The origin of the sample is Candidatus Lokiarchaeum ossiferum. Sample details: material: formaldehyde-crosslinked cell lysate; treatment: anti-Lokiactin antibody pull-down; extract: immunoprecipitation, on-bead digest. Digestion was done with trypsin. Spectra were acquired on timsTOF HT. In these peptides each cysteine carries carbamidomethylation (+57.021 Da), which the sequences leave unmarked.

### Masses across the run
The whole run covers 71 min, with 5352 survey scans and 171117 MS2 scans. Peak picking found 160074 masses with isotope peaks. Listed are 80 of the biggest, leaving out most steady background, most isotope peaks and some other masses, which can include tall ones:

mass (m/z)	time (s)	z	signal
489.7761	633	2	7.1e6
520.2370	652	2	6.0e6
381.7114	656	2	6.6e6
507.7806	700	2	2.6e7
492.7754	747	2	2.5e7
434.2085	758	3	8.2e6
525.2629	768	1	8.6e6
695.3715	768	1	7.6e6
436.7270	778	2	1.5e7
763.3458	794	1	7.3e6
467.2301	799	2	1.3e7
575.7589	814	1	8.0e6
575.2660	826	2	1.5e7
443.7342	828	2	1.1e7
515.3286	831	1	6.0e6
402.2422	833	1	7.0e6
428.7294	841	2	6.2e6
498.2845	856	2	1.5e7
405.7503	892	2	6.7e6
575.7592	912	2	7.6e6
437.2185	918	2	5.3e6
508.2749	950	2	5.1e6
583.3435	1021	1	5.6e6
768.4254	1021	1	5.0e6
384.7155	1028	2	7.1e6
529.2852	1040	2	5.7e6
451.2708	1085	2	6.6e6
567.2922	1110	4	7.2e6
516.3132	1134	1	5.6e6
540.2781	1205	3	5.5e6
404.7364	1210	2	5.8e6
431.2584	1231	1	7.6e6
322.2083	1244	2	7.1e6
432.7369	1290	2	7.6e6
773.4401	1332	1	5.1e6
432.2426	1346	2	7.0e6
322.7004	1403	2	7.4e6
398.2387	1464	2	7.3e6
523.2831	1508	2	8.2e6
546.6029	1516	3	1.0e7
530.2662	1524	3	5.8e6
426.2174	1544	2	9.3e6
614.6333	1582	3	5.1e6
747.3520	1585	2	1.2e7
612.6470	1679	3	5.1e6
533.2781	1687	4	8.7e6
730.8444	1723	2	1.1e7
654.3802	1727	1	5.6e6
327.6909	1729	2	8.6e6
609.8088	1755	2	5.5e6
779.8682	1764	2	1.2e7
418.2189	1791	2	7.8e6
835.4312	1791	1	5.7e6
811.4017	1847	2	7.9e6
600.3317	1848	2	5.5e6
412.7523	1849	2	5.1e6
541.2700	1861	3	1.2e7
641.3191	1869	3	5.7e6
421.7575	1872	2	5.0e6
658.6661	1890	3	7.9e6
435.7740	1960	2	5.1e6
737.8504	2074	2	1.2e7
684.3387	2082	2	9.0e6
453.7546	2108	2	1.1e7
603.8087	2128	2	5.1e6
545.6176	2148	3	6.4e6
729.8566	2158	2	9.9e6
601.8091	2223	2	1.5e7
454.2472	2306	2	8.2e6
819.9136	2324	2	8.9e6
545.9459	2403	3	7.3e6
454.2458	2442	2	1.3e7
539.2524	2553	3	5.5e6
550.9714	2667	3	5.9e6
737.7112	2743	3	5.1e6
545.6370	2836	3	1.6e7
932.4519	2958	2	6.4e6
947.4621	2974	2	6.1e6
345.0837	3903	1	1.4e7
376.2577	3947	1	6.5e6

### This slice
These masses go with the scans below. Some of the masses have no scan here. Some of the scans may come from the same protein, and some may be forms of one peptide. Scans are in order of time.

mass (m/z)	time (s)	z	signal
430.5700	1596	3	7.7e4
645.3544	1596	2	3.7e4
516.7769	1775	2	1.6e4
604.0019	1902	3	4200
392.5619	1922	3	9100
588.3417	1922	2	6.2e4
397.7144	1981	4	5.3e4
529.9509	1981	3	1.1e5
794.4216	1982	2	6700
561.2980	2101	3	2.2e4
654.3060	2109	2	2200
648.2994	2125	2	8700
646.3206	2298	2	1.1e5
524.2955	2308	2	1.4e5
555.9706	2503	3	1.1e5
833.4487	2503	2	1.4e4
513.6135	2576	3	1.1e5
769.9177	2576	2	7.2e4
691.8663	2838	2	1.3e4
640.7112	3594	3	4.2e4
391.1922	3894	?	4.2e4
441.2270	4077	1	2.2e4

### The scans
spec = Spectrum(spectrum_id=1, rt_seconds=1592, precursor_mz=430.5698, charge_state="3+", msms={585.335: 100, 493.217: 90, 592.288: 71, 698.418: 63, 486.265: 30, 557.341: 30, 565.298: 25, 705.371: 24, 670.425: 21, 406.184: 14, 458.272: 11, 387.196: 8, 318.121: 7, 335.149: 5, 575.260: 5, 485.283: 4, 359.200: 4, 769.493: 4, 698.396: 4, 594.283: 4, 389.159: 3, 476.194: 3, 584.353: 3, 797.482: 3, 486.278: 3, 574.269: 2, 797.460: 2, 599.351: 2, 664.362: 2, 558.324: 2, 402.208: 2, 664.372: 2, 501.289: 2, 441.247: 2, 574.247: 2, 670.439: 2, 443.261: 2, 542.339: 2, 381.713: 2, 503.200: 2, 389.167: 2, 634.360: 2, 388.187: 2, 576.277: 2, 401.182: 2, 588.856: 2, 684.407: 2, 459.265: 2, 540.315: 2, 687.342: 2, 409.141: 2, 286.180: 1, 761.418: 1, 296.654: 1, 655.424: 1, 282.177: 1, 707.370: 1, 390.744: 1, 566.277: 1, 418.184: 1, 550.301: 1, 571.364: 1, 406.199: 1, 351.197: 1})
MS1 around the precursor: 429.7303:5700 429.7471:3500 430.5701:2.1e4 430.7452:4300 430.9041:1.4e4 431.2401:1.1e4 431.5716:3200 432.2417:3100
ID: TREVVIVSACR (confidence 99%)
Fragment assignments: 335.15 [y2] | 406.18 [y3] | 493.22 [y4] | 592.29 [y5] | 705.37 [y6] | 387.20 [b3] | 486.27 [b4] | 585.34 [b5] | 698.42 [b6] | 797.48 [b7] | 318.12 [y2-NH3] | 389.16 [y3-NH3] | 476.19 [y4-NH3] | 574.27 [y5-H2O] | 575.26 [y5-NH3] | 359.20 [a3] | 458.27 [a4] | 557.34 [a5] | 670.43 [a6] | 769.49 [a7]

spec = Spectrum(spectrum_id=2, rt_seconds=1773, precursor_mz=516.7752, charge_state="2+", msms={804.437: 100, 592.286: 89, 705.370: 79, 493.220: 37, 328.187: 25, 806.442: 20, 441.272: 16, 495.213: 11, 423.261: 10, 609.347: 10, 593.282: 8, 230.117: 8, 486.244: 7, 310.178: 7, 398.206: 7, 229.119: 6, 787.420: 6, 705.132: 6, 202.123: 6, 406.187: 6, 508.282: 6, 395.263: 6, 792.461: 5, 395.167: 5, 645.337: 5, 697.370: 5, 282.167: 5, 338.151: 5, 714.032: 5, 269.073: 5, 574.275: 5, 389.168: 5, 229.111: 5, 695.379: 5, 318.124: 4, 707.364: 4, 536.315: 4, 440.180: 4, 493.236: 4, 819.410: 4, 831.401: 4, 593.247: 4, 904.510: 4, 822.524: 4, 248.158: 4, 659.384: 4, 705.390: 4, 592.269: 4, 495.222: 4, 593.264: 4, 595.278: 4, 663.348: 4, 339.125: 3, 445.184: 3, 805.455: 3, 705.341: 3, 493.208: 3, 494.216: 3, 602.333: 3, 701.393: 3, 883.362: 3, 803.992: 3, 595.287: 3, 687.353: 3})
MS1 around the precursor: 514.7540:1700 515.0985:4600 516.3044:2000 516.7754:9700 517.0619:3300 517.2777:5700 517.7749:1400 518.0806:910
Relative to scan 1, this peptide measures about 257.15 Da lighter. Recurring here: scan 1's y3, y4, y5 and y6. Moved by the same mass: scan 1's b4 to 229.12 (b2 here), b5 to 328.19 (b3 here), b6 to 441.27 (b4 here).
ID: EVVIVSACR (confidence 99%)
Fragment assignments: 406.19 [y3] | 493.22 [y4] | 592.29 [y5] | 705.37 [y6] | 804.44 [y7] | 229.12 [b2] | 328.19 [b3] | 441.27 [b4] | 318.12 [y2-NH3] | 574.28 [y5-H2O] | 687.35 [y6-H2O] | 787.42 [y7-NH3] | 310.18 [b3-H2O] | 423.26 [b4-H2O]

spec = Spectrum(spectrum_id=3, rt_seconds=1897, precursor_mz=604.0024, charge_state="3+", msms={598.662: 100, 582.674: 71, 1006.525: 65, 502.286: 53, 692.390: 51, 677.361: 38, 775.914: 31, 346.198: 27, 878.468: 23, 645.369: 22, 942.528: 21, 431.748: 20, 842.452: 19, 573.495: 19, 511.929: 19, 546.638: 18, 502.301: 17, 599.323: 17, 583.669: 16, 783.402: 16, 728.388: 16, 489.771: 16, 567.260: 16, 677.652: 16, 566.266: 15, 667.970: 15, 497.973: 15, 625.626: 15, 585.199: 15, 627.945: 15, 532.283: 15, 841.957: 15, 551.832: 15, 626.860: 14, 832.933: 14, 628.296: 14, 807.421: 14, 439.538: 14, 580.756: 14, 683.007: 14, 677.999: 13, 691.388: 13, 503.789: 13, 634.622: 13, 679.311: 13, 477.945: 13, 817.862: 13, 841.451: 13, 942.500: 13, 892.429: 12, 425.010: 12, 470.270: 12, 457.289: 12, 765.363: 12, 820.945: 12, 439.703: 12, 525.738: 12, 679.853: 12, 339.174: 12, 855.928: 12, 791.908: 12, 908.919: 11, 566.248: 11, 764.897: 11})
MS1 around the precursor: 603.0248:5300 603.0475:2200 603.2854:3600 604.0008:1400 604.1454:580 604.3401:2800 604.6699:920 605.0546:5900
ID: KVQTPHLGAAVM(ox)TEAIK (confidence 99%)
Fragment assignments: 807.42 [y7] | 878.47 [y8] | 1006.53 [y10] | 677.36 [y13++] | 791.91 [y15++] | 841.45 [y16++] | 691.39 [b6] | 346.20 [b6++] | 502.29 [b10++] | 551.83 [b11++] | 775.91 [b15++] | 942.53 [y10-CH4SO] | 783.40 [y15-NH3++] | 832.93 [y16-NH3++] | 841.96 [y16++ isotope] | 842.45 [y16++ 2nd isotope]

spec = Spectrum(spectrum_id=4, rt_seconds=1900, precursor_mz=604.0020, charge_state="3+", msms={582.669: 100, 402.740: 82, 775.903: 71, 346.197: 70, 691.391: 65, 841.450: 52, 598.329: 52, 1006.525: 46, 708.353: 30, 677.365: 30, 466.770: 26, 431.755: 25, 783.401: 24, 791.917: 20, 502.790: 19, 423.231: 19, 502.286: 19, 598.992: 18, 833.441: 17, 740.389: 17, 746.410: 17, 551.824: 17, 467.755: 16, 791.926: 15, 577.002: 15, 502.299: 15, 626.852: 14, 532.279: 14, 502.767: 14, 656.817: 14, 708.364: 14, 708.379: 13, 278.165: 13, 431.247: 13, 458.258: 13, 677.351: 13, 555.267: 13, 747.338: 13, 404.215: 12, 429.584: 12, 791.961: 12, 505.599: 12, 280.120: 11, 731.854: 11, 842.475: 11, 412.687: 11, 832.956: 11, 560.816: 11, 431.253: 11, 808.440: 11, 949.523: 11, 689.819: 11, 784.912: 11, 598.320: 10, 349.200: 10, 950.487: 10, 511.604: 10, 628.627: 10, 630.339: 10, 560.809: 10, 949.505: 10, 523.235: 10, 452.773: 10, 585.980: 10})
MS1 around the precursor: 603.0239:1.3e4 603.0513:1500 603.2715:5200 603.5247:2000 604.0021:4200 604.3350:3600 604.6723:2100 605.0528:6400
The same precursor as scan 3 and at about the same time. Shared peaks include scan 3's b6++, b10++, b11++, b15++, y10, y13++, y15++ and y16++.
ID: KVQTPHLGAAVM(ox)TEAIK (confidence 99%)
Fragment assignments: 708.36 [y6] | 404.22 [y7++] | 949.51 [y9] | 1006.53 [y10] | 677.37 [y13++] | 791.92 [y15++] | 841.45 [y16++] | 691.39 [b6] | 346.20 [b6++] | 402.74 [b7++] | 431.25 [b8++] | 466.77 [b9++] | 502.29 [b10++] | 551.82 [b11++] | 740.39 [b14++] | 775.90 [b15++] | 783.40 [y15-NH3++] | 458.26 [b9-NH3++] | 582.67 [prec-CH4SO+++] | 598.33 [prec-NH3+++] | 502.79 [b10++ isotope]

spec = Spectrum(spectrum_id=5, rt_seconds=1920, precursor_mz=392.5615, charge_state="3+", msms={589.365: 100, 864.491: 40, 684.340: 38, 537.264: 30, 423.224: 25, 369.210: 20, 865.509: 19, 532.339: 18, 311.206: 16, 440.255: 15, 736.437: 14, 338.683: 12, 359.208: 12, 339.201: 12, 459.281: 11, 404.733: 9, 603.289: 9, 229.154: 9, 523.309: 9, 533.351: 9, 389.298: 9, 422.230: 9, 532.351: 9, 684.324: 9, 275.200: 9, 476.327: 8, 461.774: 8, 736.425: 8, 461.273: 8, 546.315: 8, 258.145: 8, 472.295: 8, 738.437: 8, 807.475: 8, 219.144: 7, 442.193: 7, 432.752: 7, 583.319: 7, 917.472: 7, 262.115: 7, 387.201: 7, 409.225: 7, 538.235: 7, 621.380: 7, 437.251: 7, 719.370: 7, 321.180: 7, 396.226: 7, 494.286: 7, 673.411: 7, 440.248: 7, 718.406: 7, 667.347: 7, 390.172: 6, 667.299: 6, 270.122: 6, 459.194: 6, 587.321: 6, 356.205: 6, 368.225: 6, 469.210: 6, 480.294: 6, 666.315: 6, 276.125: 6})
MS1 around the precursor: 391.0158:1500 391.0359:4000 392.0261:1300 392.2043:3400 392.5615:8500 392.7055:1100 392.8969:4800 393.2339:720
ID: TPIGAFGGSLKK (confidence 90%)
Fragment assignments: 532.35 [y5] | 589.37 [y6] | 736.44 [y7] | 807.48 [y8] | 864.49 [y9] | 432.75 [y9++] | 369.21 [b4] | 440.25 [b5] | 587.32 [b6] | 480.29 [y10-H2O++] | 258.15 [int GSL] | 339.20 [int PIGA]

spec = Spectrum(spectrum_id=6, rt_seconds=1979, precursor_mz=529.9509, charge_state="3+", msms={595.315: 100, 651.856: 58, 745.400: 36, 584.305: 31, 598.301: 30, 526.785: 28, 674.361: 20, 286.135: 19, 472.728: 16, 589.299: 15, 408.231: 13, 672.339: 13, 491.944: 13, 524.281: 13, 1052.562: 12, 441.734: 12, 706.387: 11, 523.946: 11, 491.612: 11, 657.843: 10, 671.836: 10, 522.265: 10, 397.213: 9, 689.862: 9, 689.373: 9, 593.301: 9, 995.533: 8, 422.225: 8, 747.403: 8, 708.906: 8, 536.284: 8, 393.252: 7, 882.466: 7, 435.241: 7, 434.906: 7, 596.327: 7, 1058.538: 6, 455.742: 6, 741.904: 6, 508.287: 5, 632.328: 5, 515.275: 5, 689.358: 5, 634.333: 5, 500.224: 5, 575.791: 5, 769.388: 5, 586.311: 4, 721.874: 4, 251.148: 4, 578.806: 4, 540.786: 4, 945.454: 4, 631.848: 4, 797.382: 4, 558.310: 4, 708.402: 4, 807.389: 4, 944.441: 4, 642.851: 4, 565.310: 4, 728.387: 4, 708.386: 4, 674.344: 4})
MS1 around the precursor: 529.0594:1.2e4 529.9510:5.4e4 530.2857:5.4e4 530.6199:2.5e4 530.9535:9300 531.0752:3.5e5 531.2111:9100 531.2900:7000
ID: DGLIHGLHAGSHFVK (confidence 99%)
Fragment assignments: 393.25 [y3] | 674.36 [y6] | 745.40 [y7] | 882.47 [y8] | 441.73 [y8++] | 995.53 [y9] | 1052.56 [y10] | 526.79 [y10++] | 595.32 [y11++] | 651.86 [y12++] | 434.91 [y12+++] | 708.40 [y13++] | 491.61 [y14+++] | 536.28 [b5] | 593.30 [b6] | 706.39 [b7] | 422.23 [b8++] | 1058.54 [b11] | 598.30 [b12++] | 671.84 [b13++] | 586.31 [y11-H2O++] | 642.85 [y12-H2O++] | 589.30 [b12-H2O++] | 508.29 [a5] | 565.31 [a6] | 523.95 [prec-H2O+++] | 524.28 [prec-NH3+++] | 251.15 [int IH] | 435.24 [y12+++ isotope] | 491.94 [y14+++ isotope] | 672.34 [b13++ isotope]

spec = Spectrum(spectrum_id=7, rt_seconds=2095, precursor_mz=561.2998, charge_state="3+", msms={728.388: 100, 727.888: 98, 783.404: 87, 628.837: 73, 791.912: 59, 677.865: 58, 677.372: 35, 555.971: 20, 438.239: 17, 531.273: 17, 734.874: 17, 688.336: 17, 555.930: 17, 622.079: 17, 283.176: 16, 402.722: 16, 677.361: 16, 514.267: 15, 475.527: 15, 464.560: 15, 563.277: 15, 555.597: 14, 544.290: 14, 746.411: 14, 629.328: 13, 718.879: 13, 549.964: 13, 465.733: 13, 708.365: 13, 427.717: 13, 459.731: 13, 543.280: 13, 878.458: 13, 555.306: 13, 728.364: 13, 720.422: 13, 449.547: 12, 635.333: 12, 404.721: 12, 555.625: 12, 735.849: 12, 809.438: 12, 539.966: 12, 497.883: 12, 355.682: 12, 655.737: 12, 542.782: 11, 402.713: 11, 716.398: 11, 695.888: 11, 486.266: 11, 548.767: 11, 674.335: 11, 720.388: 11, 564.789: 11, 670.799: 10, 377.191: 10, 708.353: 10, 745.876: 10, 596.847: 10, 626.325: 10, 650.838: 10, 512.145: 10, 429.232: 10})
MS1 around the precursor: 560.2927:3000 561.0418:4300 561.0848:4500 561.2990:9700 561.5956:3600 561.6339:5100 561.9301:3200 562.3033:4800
Compared with scan 4, this peptide measures about 128.11 Da lighter. Recurring here: scan 4's y6, y13++ and y15++. Shifted by that mass, divided by the ion's charge: that scan's b9++ to 402.72 (b8++ here), b10++ to 438.24 (b9++ here).
ID: VQTPHLGAAVM(ox)TEAIK (confidence 90%)
Fragment assignments: 708.37 [y6] | 878.46 [y8] | 628.84 [y12++] | 677.36 [y13++] | 727.89 [y14++] | 791.91 [y15++] | 402.72 [b8++] | 438.24 [b9++] | 544.29 [y5-NH3] | 695.89 [y14-CH4SO++] | 718.88 [y14-H2O++] | 783.40 [y15-NH3++] | 429.23 [b9-H2O++] | 539.97 [prec-CH4SO+++] | 555.31 [prec-H2O+++] | 555.63 [prec-NH3+++] | 728.39 [y14++ isotope]

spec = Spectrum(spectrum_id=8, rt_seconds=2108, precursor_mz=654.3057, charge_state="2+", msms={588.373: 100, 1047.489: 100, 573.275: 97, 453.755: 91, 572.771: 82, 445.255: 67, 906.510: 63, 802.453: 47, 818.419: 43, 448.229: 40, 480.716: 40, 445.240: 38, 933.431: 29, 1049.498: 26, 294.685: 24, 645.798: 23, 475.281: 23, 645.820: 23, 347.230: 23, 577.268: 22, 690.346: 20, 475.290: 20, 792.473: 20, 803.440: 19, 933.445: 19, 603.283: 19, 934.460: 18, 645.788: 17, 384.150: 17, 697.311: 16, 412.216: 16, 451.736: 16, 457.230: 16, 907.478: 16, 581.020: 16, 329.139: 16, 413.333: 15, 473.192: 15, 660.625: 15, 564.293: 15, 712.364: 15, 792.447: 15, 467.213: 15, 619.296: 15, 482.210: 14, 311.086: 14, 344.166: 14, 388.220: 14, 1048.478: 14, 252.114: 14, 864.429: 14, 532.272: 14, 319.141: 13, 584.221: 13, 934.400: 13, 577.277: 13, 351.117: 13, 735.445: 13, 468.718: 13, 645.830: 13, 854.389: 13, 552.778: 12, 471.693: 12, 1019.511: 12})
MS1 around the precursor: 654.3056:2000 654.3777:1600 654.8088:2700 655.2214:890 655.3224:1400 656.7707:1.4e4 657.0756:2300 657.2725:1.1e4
ID: YPNDGAIEW(ox)AR (confidence 70%)
Fragment assignments: 448.23 [y3] | 577.28 [y4] | 690.35 [y5] | 818.42 [y7] | 933.45 [y8] | 1047.49 [y9] | 572.77 [y10++] | 645.79 [prec-NH3++] | 384.15 [int PNDG] | 573.28 [y10++ isotope]

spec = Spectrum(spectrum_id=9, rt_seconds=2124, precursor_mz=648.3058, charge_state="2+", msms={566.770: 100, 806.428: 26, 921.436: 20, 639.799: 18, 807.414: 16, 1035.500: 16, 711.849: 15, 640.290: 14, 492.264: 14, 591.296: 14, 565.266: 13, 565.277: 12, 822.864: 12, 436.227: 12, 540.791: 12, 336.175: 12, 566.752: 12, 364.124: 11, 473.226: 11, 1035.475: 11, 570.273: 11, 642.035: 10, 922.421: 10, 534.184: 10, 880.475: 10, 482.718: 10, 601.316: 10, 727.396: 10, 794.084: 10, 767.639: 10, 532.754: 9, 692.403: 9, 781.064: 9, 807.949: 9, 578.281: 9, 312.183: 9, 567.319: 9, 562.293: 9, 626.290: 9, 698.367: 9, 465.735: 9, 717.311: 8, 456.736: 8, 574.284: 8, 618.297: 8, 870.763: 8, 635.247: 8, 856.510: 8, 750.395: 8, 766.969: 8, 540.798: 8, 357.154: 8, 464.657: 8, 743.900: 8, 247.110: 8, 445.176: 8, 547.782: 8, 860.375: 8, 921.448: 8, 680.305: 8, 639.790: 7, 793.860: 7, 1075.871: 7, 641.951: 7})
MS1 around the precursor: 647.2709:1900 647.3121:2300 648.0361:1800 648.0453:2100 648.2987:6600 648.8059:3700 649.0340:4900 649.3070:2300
ID: YPNDGAIEW(kyn)AR (confidence 85%)
Fragment assignments: 436.23 [y3] | 565.28 [y4] | 806.43 [y7] | 921.45 [y8] | 1035.48 [y9] | 566.77 [y10++] | 860.38 [b8] | 357.15 [b3-H2O] | 639.79 [prec-NH3++]

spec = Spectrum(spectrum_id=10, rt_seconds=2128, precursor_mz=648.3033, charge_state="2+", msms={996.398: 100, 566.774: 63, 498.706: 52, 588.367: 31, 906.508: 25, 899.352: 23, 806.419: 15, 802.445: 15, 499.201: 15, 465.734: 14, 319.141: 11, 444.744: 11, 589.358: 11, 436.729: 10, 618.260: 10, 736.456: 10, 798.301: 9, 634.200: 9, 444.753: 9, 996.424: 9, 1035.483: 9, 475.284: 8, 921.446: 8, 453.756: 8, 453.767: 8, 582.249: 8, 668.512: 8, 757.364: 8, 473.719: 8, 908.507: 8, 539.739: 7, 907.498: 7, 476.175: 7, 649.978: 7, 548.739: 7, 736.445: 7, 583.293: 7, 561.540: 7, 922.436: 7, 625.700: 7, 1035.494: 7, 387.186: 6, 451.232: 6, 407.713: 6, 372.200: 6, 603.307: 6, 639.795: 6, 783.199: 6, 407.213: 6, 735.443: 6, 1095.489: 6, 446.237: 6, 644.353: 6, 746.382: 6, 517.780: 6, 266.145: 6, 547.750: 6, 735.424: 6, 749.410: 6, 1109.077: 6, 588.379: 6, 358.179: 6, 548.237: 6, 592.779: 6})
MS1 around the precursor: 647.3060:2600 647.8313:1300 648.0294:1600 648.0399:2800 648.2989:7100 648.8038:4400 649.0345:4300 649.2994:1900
Same precursor as scan 9 and at about the same time. The peaks in common include that scan's y7, y8, y9 and y10++.
ID: YPNDGAIEW(kyn)AR (confidence 80%)
Fragment assignments: 806.42 [y7] | 921.45 [y8] | 1035.48 [y9] | 566.77 [y10++] | 618.26 [b6] | 639.80 [prec-NH3++]

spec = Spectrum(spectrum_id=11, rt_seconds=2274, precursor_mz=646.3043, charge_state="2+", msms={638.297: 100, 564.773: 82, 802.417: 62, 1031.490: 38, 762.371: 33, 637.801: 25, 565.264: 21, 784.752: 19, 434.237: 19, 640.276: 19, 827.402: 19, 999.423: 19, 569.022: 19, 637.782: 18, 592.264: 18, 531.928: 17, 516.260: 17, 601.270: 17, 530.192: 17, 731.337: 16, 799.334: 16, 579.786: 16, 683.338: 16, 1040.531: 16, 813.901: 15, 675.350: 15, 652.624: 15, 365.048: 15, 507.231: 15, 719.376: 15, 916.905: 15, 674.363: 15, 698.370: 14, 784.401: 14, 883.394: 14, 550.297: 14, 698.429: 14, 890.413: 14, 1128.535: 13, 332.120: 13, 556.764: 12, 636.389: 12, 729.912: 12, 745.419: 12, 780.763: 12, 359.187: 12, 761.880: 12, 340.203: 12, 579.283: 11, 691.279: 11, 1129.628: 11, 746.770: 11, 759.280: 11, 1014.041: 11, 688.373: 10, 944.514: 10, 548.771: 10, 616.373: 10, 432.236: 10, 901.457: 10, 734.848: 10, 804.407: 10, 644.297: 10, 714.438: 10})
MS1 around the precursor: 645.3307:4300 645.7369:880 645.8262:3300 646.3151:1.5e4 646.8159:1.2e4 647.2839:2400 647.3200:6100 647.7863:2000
Compared with scan 9, the neutral mass is about 4.00 Da lighter. Moved by the same mass, divided by the ion's charge: that scan's y7 to 802.42, y9 to 1031.49, y10++ to 564.77.
ID: YPNDGAIEWAR (confidence 99%)
Fragment assignments: 432.24 [y3] | 674.36 [y5] | 802.42 [y7] | 1031.49 [y9] | 1128.54 [y10] | 564.77 [y10++] | 731.34 [b7] | 784.40 [y7-H2O] | 530.19 [b5-NH3] | 637.80 [prec-NH3++]

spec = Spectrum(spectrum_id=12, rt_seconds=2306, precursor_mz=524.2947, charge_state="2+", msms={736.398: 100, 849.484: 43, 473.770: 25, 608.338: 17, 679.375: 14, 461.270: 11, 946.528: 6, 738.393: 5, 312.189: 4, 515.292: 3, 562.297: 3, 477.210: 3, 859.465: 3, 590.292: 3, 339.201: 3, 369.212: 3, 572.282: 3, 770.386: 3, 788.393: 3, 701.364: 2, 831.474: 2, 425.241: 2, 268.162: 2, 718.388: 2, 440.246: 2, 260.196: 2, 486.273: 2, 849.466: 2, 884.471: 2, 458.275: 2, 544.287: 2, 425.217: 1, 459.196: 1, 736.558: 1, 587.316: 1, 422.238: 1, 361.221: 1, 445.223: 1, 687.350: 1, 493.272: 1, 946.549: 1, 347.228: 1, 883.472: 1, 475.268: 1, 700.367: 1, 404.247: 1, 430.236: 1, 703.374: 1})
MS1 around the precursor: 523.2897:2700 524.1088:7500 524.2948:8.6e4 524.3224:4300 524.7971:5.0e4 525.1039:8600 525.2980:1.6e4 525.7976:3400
Compared with scan 5, the neutral mass is about 128.09 Da lighter. Shared peaks include that scan's b4, b5 and b6. Moved by the same mass: scan 5's y6 to 461.27 (y5 here), y7 to 608.34 (y6 here), y8 to 679.38 (y7 here), y9 to 736.40 (y8 here).
ID: TPIGAFGGSLK (confidence 99%)
Fragment assignments: 260.20 [y2] | 347.23 [y3] | 404.25 [y4] | 461.27 [y5] | 608.34 [y6] | 679.38 [y7] | 736.40 [y8] | 849.48 [y9] | 425.24 [y9++] | 946.53 [y10] | 473.77 [y10++] | 312.19 [b3] | 369.21 [b4] | 440.25 [b5] | 587.32 [b6] | 701.36 [b8] | 788.39 [b9] | 718.39 [y8-H2O] | 831.47 [y9-H2O] | 422.24 [b5-H2O] | 770.39 [b9-H2O] | 883.47 [b10-H2O] | 515.29 [prec-H2O++] | 268.16 [int PIG] | 339.20 [int PIGA] | 486.27 [int PIGAF]

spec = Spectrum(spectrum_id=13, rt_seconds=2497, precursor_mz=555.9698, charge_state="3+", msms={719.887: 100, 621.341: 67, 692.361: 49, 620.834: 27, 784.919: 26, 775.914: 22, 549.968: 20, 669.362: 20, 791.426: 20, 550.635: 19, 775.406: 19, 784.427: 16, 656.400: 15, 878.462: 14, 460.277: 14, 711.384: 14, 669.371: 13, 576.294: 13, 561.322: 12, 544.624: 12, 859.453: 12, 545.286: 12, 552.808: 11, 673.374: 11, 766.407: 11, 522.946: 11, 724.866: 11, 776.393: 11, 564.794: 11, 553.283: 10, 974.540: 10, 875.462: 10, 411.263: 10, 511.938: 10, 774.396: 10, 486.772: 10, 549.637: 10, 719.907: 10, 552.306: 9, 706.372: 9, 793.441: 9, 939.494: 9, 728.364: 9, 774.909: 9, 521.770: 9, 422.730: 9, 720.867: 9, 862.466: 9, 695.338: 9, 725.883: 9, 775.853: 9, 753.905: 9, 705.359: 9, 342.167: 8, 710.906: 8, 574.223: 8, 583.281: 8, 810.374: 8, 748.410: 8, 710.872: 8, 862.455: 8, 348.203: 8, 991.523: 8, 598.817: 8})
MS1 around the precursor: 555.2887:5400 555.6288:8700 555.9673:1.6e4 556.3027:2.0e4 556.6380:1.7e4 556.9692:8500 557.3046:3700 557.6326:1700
Relative to scan 7, this peptide measures about 15.99 Da lighter. Shifted by that mass, divided by the ion's charge: scan 7's y6 to 692.36, y8 to 862.47, y12++ to 620.83, y13++ to 669.36, y14++ to 719.89.
ID: VQTPHLGAAVMTEAIK (confidence 99%)
Fragment assignments: 460.28 [y4] | 561.32 [y5] | 692.36 [y6] | 791.43 [y7] | 862.47 [y8] | 552.31 [y11++] | 620.83 [y12++] | 669.36 [y13++] | 719.89 [y14++] | 522.95 [y15+++] | 875.46 [b9] | 974.54 [b10] | 553.28 [b11++] | 774.40 [y7-NH3] | 422.73 [y8-H2O++] | 710.87 [y14-H2O++] | 711.38 [y14-NH3++] | 774.91 [y15-H2O++] | 775.41 [y15-NH3++] | 545.29 [b5-H2O] | 695.34 [b14-NH3++] | 549.97 [prec-H2O+++] | 348.20 [int PHL] | 552.81 [y11++ isotope] | 775.91 [y15-NH3++ isotope]

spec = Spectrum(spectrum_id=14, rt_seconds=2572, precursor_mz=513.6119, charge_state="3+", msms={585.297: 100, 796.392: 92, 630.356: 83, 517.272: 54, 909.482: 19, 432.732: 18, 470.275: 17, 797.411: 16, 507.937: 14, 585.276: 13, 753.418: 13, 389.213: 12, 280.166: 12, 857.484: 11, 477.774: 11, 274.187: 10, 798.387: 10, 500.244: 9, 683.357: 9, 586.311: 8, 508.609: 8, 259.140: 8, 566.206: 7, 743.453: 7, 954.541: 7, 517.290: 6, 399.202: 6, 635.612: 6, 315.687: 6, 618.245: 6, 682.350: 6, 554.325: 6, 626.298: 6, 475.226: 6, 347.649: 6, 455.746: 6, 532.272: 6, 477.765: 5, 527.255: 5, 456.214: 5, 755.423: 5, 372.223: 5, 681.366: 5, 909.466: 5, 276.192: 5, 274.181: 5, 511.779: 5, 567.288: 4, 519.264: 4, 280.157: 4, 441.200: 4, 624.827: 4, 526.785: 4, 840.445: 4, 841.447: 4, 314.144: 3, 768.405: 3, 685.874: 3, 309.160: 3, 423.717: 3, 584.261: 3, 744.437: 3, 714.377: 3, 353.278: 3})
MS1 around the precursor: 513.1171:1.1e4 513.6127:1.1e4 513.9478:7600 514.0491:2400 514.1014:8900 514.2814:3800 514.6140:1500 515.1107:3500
ID: RAEIDPNILQDVR (confidence 99%)
Fragment assignments: 274.19 [y2] | 389.21 [y3] | 517.27 [y4] | 259.14 [y4++] | 630.36 [y5] | 315.69 [y5++] | 372.22 [y6++] | 857.48 [y7] | 954.54 [y8] | 477.77 [y8++] | 470.28 [b4] | 585.30 [b5] | 682.35 [b6] | 796.39 [b7] | 909.48 [b8] | 511.78 [b9++] | 500.24 [y4-NH3] | 840.45 [y7-NH3] | 683.36 [y12-NH3++] | 567.29 [b5-H2O] | 507.94 [prec-NH3+++] | 841.45 [y7-NH3 isotope]

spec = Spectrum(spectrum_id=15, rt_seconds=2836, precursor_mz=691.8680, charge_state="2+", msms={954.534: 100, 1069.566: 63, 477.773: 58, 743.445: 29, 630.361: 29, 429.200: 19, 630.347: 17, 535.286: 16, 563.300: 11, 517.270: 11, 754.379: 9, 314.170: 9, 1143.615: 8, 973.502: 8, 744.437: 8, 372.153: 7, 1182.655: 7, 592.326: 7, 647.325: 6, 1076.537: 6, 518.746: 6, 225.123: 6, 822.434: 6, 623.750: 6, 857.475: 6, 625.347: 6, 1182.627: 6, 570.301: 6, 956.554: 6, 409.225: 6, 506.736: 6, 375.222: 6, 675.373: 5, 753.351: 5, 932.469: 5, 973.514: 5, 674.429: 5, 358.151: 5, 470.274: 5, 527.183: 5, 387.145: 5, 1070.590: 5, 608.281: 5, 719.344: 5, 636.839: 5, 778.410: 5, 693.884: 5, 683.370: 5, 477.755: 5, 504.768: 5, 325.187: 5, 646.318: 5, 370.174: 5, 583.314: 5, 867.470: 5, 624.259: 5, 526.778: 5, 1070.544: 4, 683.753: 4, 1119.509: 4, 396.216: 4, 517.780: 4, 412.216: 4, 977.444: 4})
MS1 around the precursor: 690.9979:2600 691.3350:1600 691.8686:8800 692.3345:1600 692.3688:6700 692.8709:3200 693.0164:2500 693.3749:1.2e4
Relative to scan 14, the neutral mass is about 156.09 Da lighter. Recurring here: that scan's y4, y5, y7, y8 and y8++. Moved by the same mass: that scan's b5 to 429.20 (b4 here).
ID: AEIDPNILQDVR (confidence 99%)
Fragment assignments: 517.27 [y4] | 630.36 [y5] | 743.45 [y6] | 857.48 [y7] | 954.53 [y8] | 477.77 [y8++] | 1069.57 [y9] | 535.29 [y9++] | 1182.66 [y10] | 314.17 [b3] | 429.20 [b4] | 526.78 [y9-NH3++] | 583.31 [y10-NH3++] | 325.19 [int PNI]

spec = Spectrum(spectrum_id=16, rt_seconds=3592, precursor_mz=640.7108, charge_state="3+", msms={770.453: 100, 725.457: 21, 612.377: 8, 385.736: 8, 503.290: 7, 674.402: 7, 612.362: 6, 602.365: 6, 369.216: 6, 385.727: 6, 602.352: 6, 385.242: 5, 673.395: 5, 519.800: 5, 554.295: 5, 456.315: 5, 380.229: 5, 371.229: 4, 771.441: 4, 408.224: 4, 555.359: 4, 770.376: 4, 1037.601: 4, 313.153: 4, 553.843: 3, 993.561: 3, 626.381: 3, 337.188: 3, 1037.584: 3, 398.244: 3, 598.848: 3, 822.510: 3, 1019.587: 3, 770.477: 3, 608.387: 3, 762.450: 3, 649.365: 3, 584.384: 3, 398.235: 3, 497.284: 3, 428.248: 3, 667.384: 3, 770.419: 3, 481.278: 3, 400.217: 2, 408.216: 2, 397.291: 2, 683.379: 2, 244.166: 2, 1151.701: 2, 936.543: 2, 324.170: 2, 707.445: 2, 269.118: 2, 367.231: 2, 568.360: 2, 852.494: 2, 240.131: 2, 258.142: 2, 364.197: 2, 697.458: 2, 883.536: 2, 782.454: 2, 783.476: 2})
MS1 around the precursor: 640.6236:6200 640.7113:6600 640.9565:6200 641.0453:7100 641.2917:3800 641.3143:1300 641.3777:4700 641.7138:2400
ID: VSALLAGIPNTIPAVTINR (confidence 99%)
Fragment assignments: 503.29 [y4] | 602.37 [y5] | 673.40 [y6] | 770.45 [y7] | 385.73 [y7++] | 883.54 [y8] | 258.14 [b3] | 371.23 [b4] | 555.36 [b6] | 612.38 [b7] | 725.46 [b8] | 822.51 [b9] | 936.54 [b10] | 1037.60 [b11] | 674.40 [y13-H2O++] | 240.13 [b3-H2O] | 707.45 [b8-H2O] | 1019.59 [b11-H2O] | 697.46 [a8] | 313.15 [int PNT] | 369.22 [int PAVT] | 385.24 [int SALL] | 428.25 [int VTIN]

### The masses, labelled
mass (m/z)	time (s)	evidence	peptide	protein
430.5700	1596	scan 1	TREVVIVSACR	3-ketoacyl-CoA thiolase (A0ABY6HP46)
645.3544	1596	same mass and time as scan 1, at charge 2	TREVVIVSACR	3-ketoacyl-CoA thiolase (A0ABY6HP46)
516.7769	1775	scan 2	EVVIVSACR	3-ketoacyl-CoA thiolase (A0ABY6HP46)
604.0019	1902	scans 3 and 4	KVQTPHLGAAVM(ox)TEAIK	3-ketoacyl-CoA thiolase (A0ABY6HP46)
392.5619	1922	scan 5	TPIGAFGGSLKK	3-ketoacyl-CoA thiolase (A0ABY6HP46)
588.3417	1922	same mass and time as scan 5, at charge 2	TPIGAFGGSLKK	3-ketoacyl-CoA thiolase (A0ABY6HP46)
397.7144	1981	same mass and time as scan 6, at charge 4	DGLIHGLHAGSHFVK	3-ketoacyl-CoA thiolase (A0ABY6HP46)
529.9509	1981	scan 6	DGLIHGLHAGSHFVK	3-ketoacyl-CoA thiolase (A0ABY6HP46)
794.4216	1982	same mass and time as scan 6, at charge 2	DGLIHGLHAGSHFVK	3-ketoacyl-CoA thiolase (A0ABY6HP46)
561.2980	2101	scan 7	VQTPHLGAAVM(ox)TEAIK	3-ketoacyl-CoA thiolase (A0ABY6HP46)
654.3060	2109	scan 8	YPNDGAIEW(ox)AR (uncertain)	3-ketoacyl-CoA thiolase (A0ABY6HP46), if the peptide is right
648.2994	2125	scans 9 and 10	YPNDGAIEW(kyn)AR	3-ketoacyl-CoA thiolase (A0ABY6HP46)
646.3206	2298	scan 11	YPNDGAIEWAR	3-ketoacyl-CoA thiolase (A0ABY6HP46)
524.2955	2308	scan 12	TPIGAFGGSLK	3-ketoacyl-CoA thiolase (A0ABY6HP46)
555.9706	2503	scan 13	VQTPHLGAAVMTEAIK	3-ketoacyl-CoA thiolase (A0ABY6HP46)
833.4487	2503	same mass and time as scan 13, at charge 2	VQTPHLGAAVMTEAIK	3-ketoacyl-CoA thiolase (A0ABY6HP46)
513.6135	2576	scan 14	RAEIDPNILQDVR	3-ketoacyl-CoA thiolase (A0ABY6HP46)
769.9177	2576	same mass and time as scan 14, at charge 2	RAEIDPNILQDVR	3-ketoacyl-CoA thiolase (A0ABY6HP46)
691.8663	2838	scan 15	AEIDPNILQDVR	3-ketoacyl-CoA thiolase (A0ABY6HP46)
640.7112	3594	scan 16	VSALLAGIPNTIPAVTINR	3-ketoacyl-CoA thiolase (A0ABY6HP46)
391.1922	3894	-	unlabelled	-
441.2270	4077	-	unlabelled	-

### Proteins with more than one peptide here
- Scans 1, 2, 3, 4, 5, 6, 7, 9, 11, 12, 13, 14, 15 and 16: 11 peptides of 3-ketoacyl-CoA thiolase (NEF87_001581, A0ABY6HP46). These scans cover residues 70-121, 137-155 and 210-235 of its 478 residues. Scans 8 and 10 may belong here too.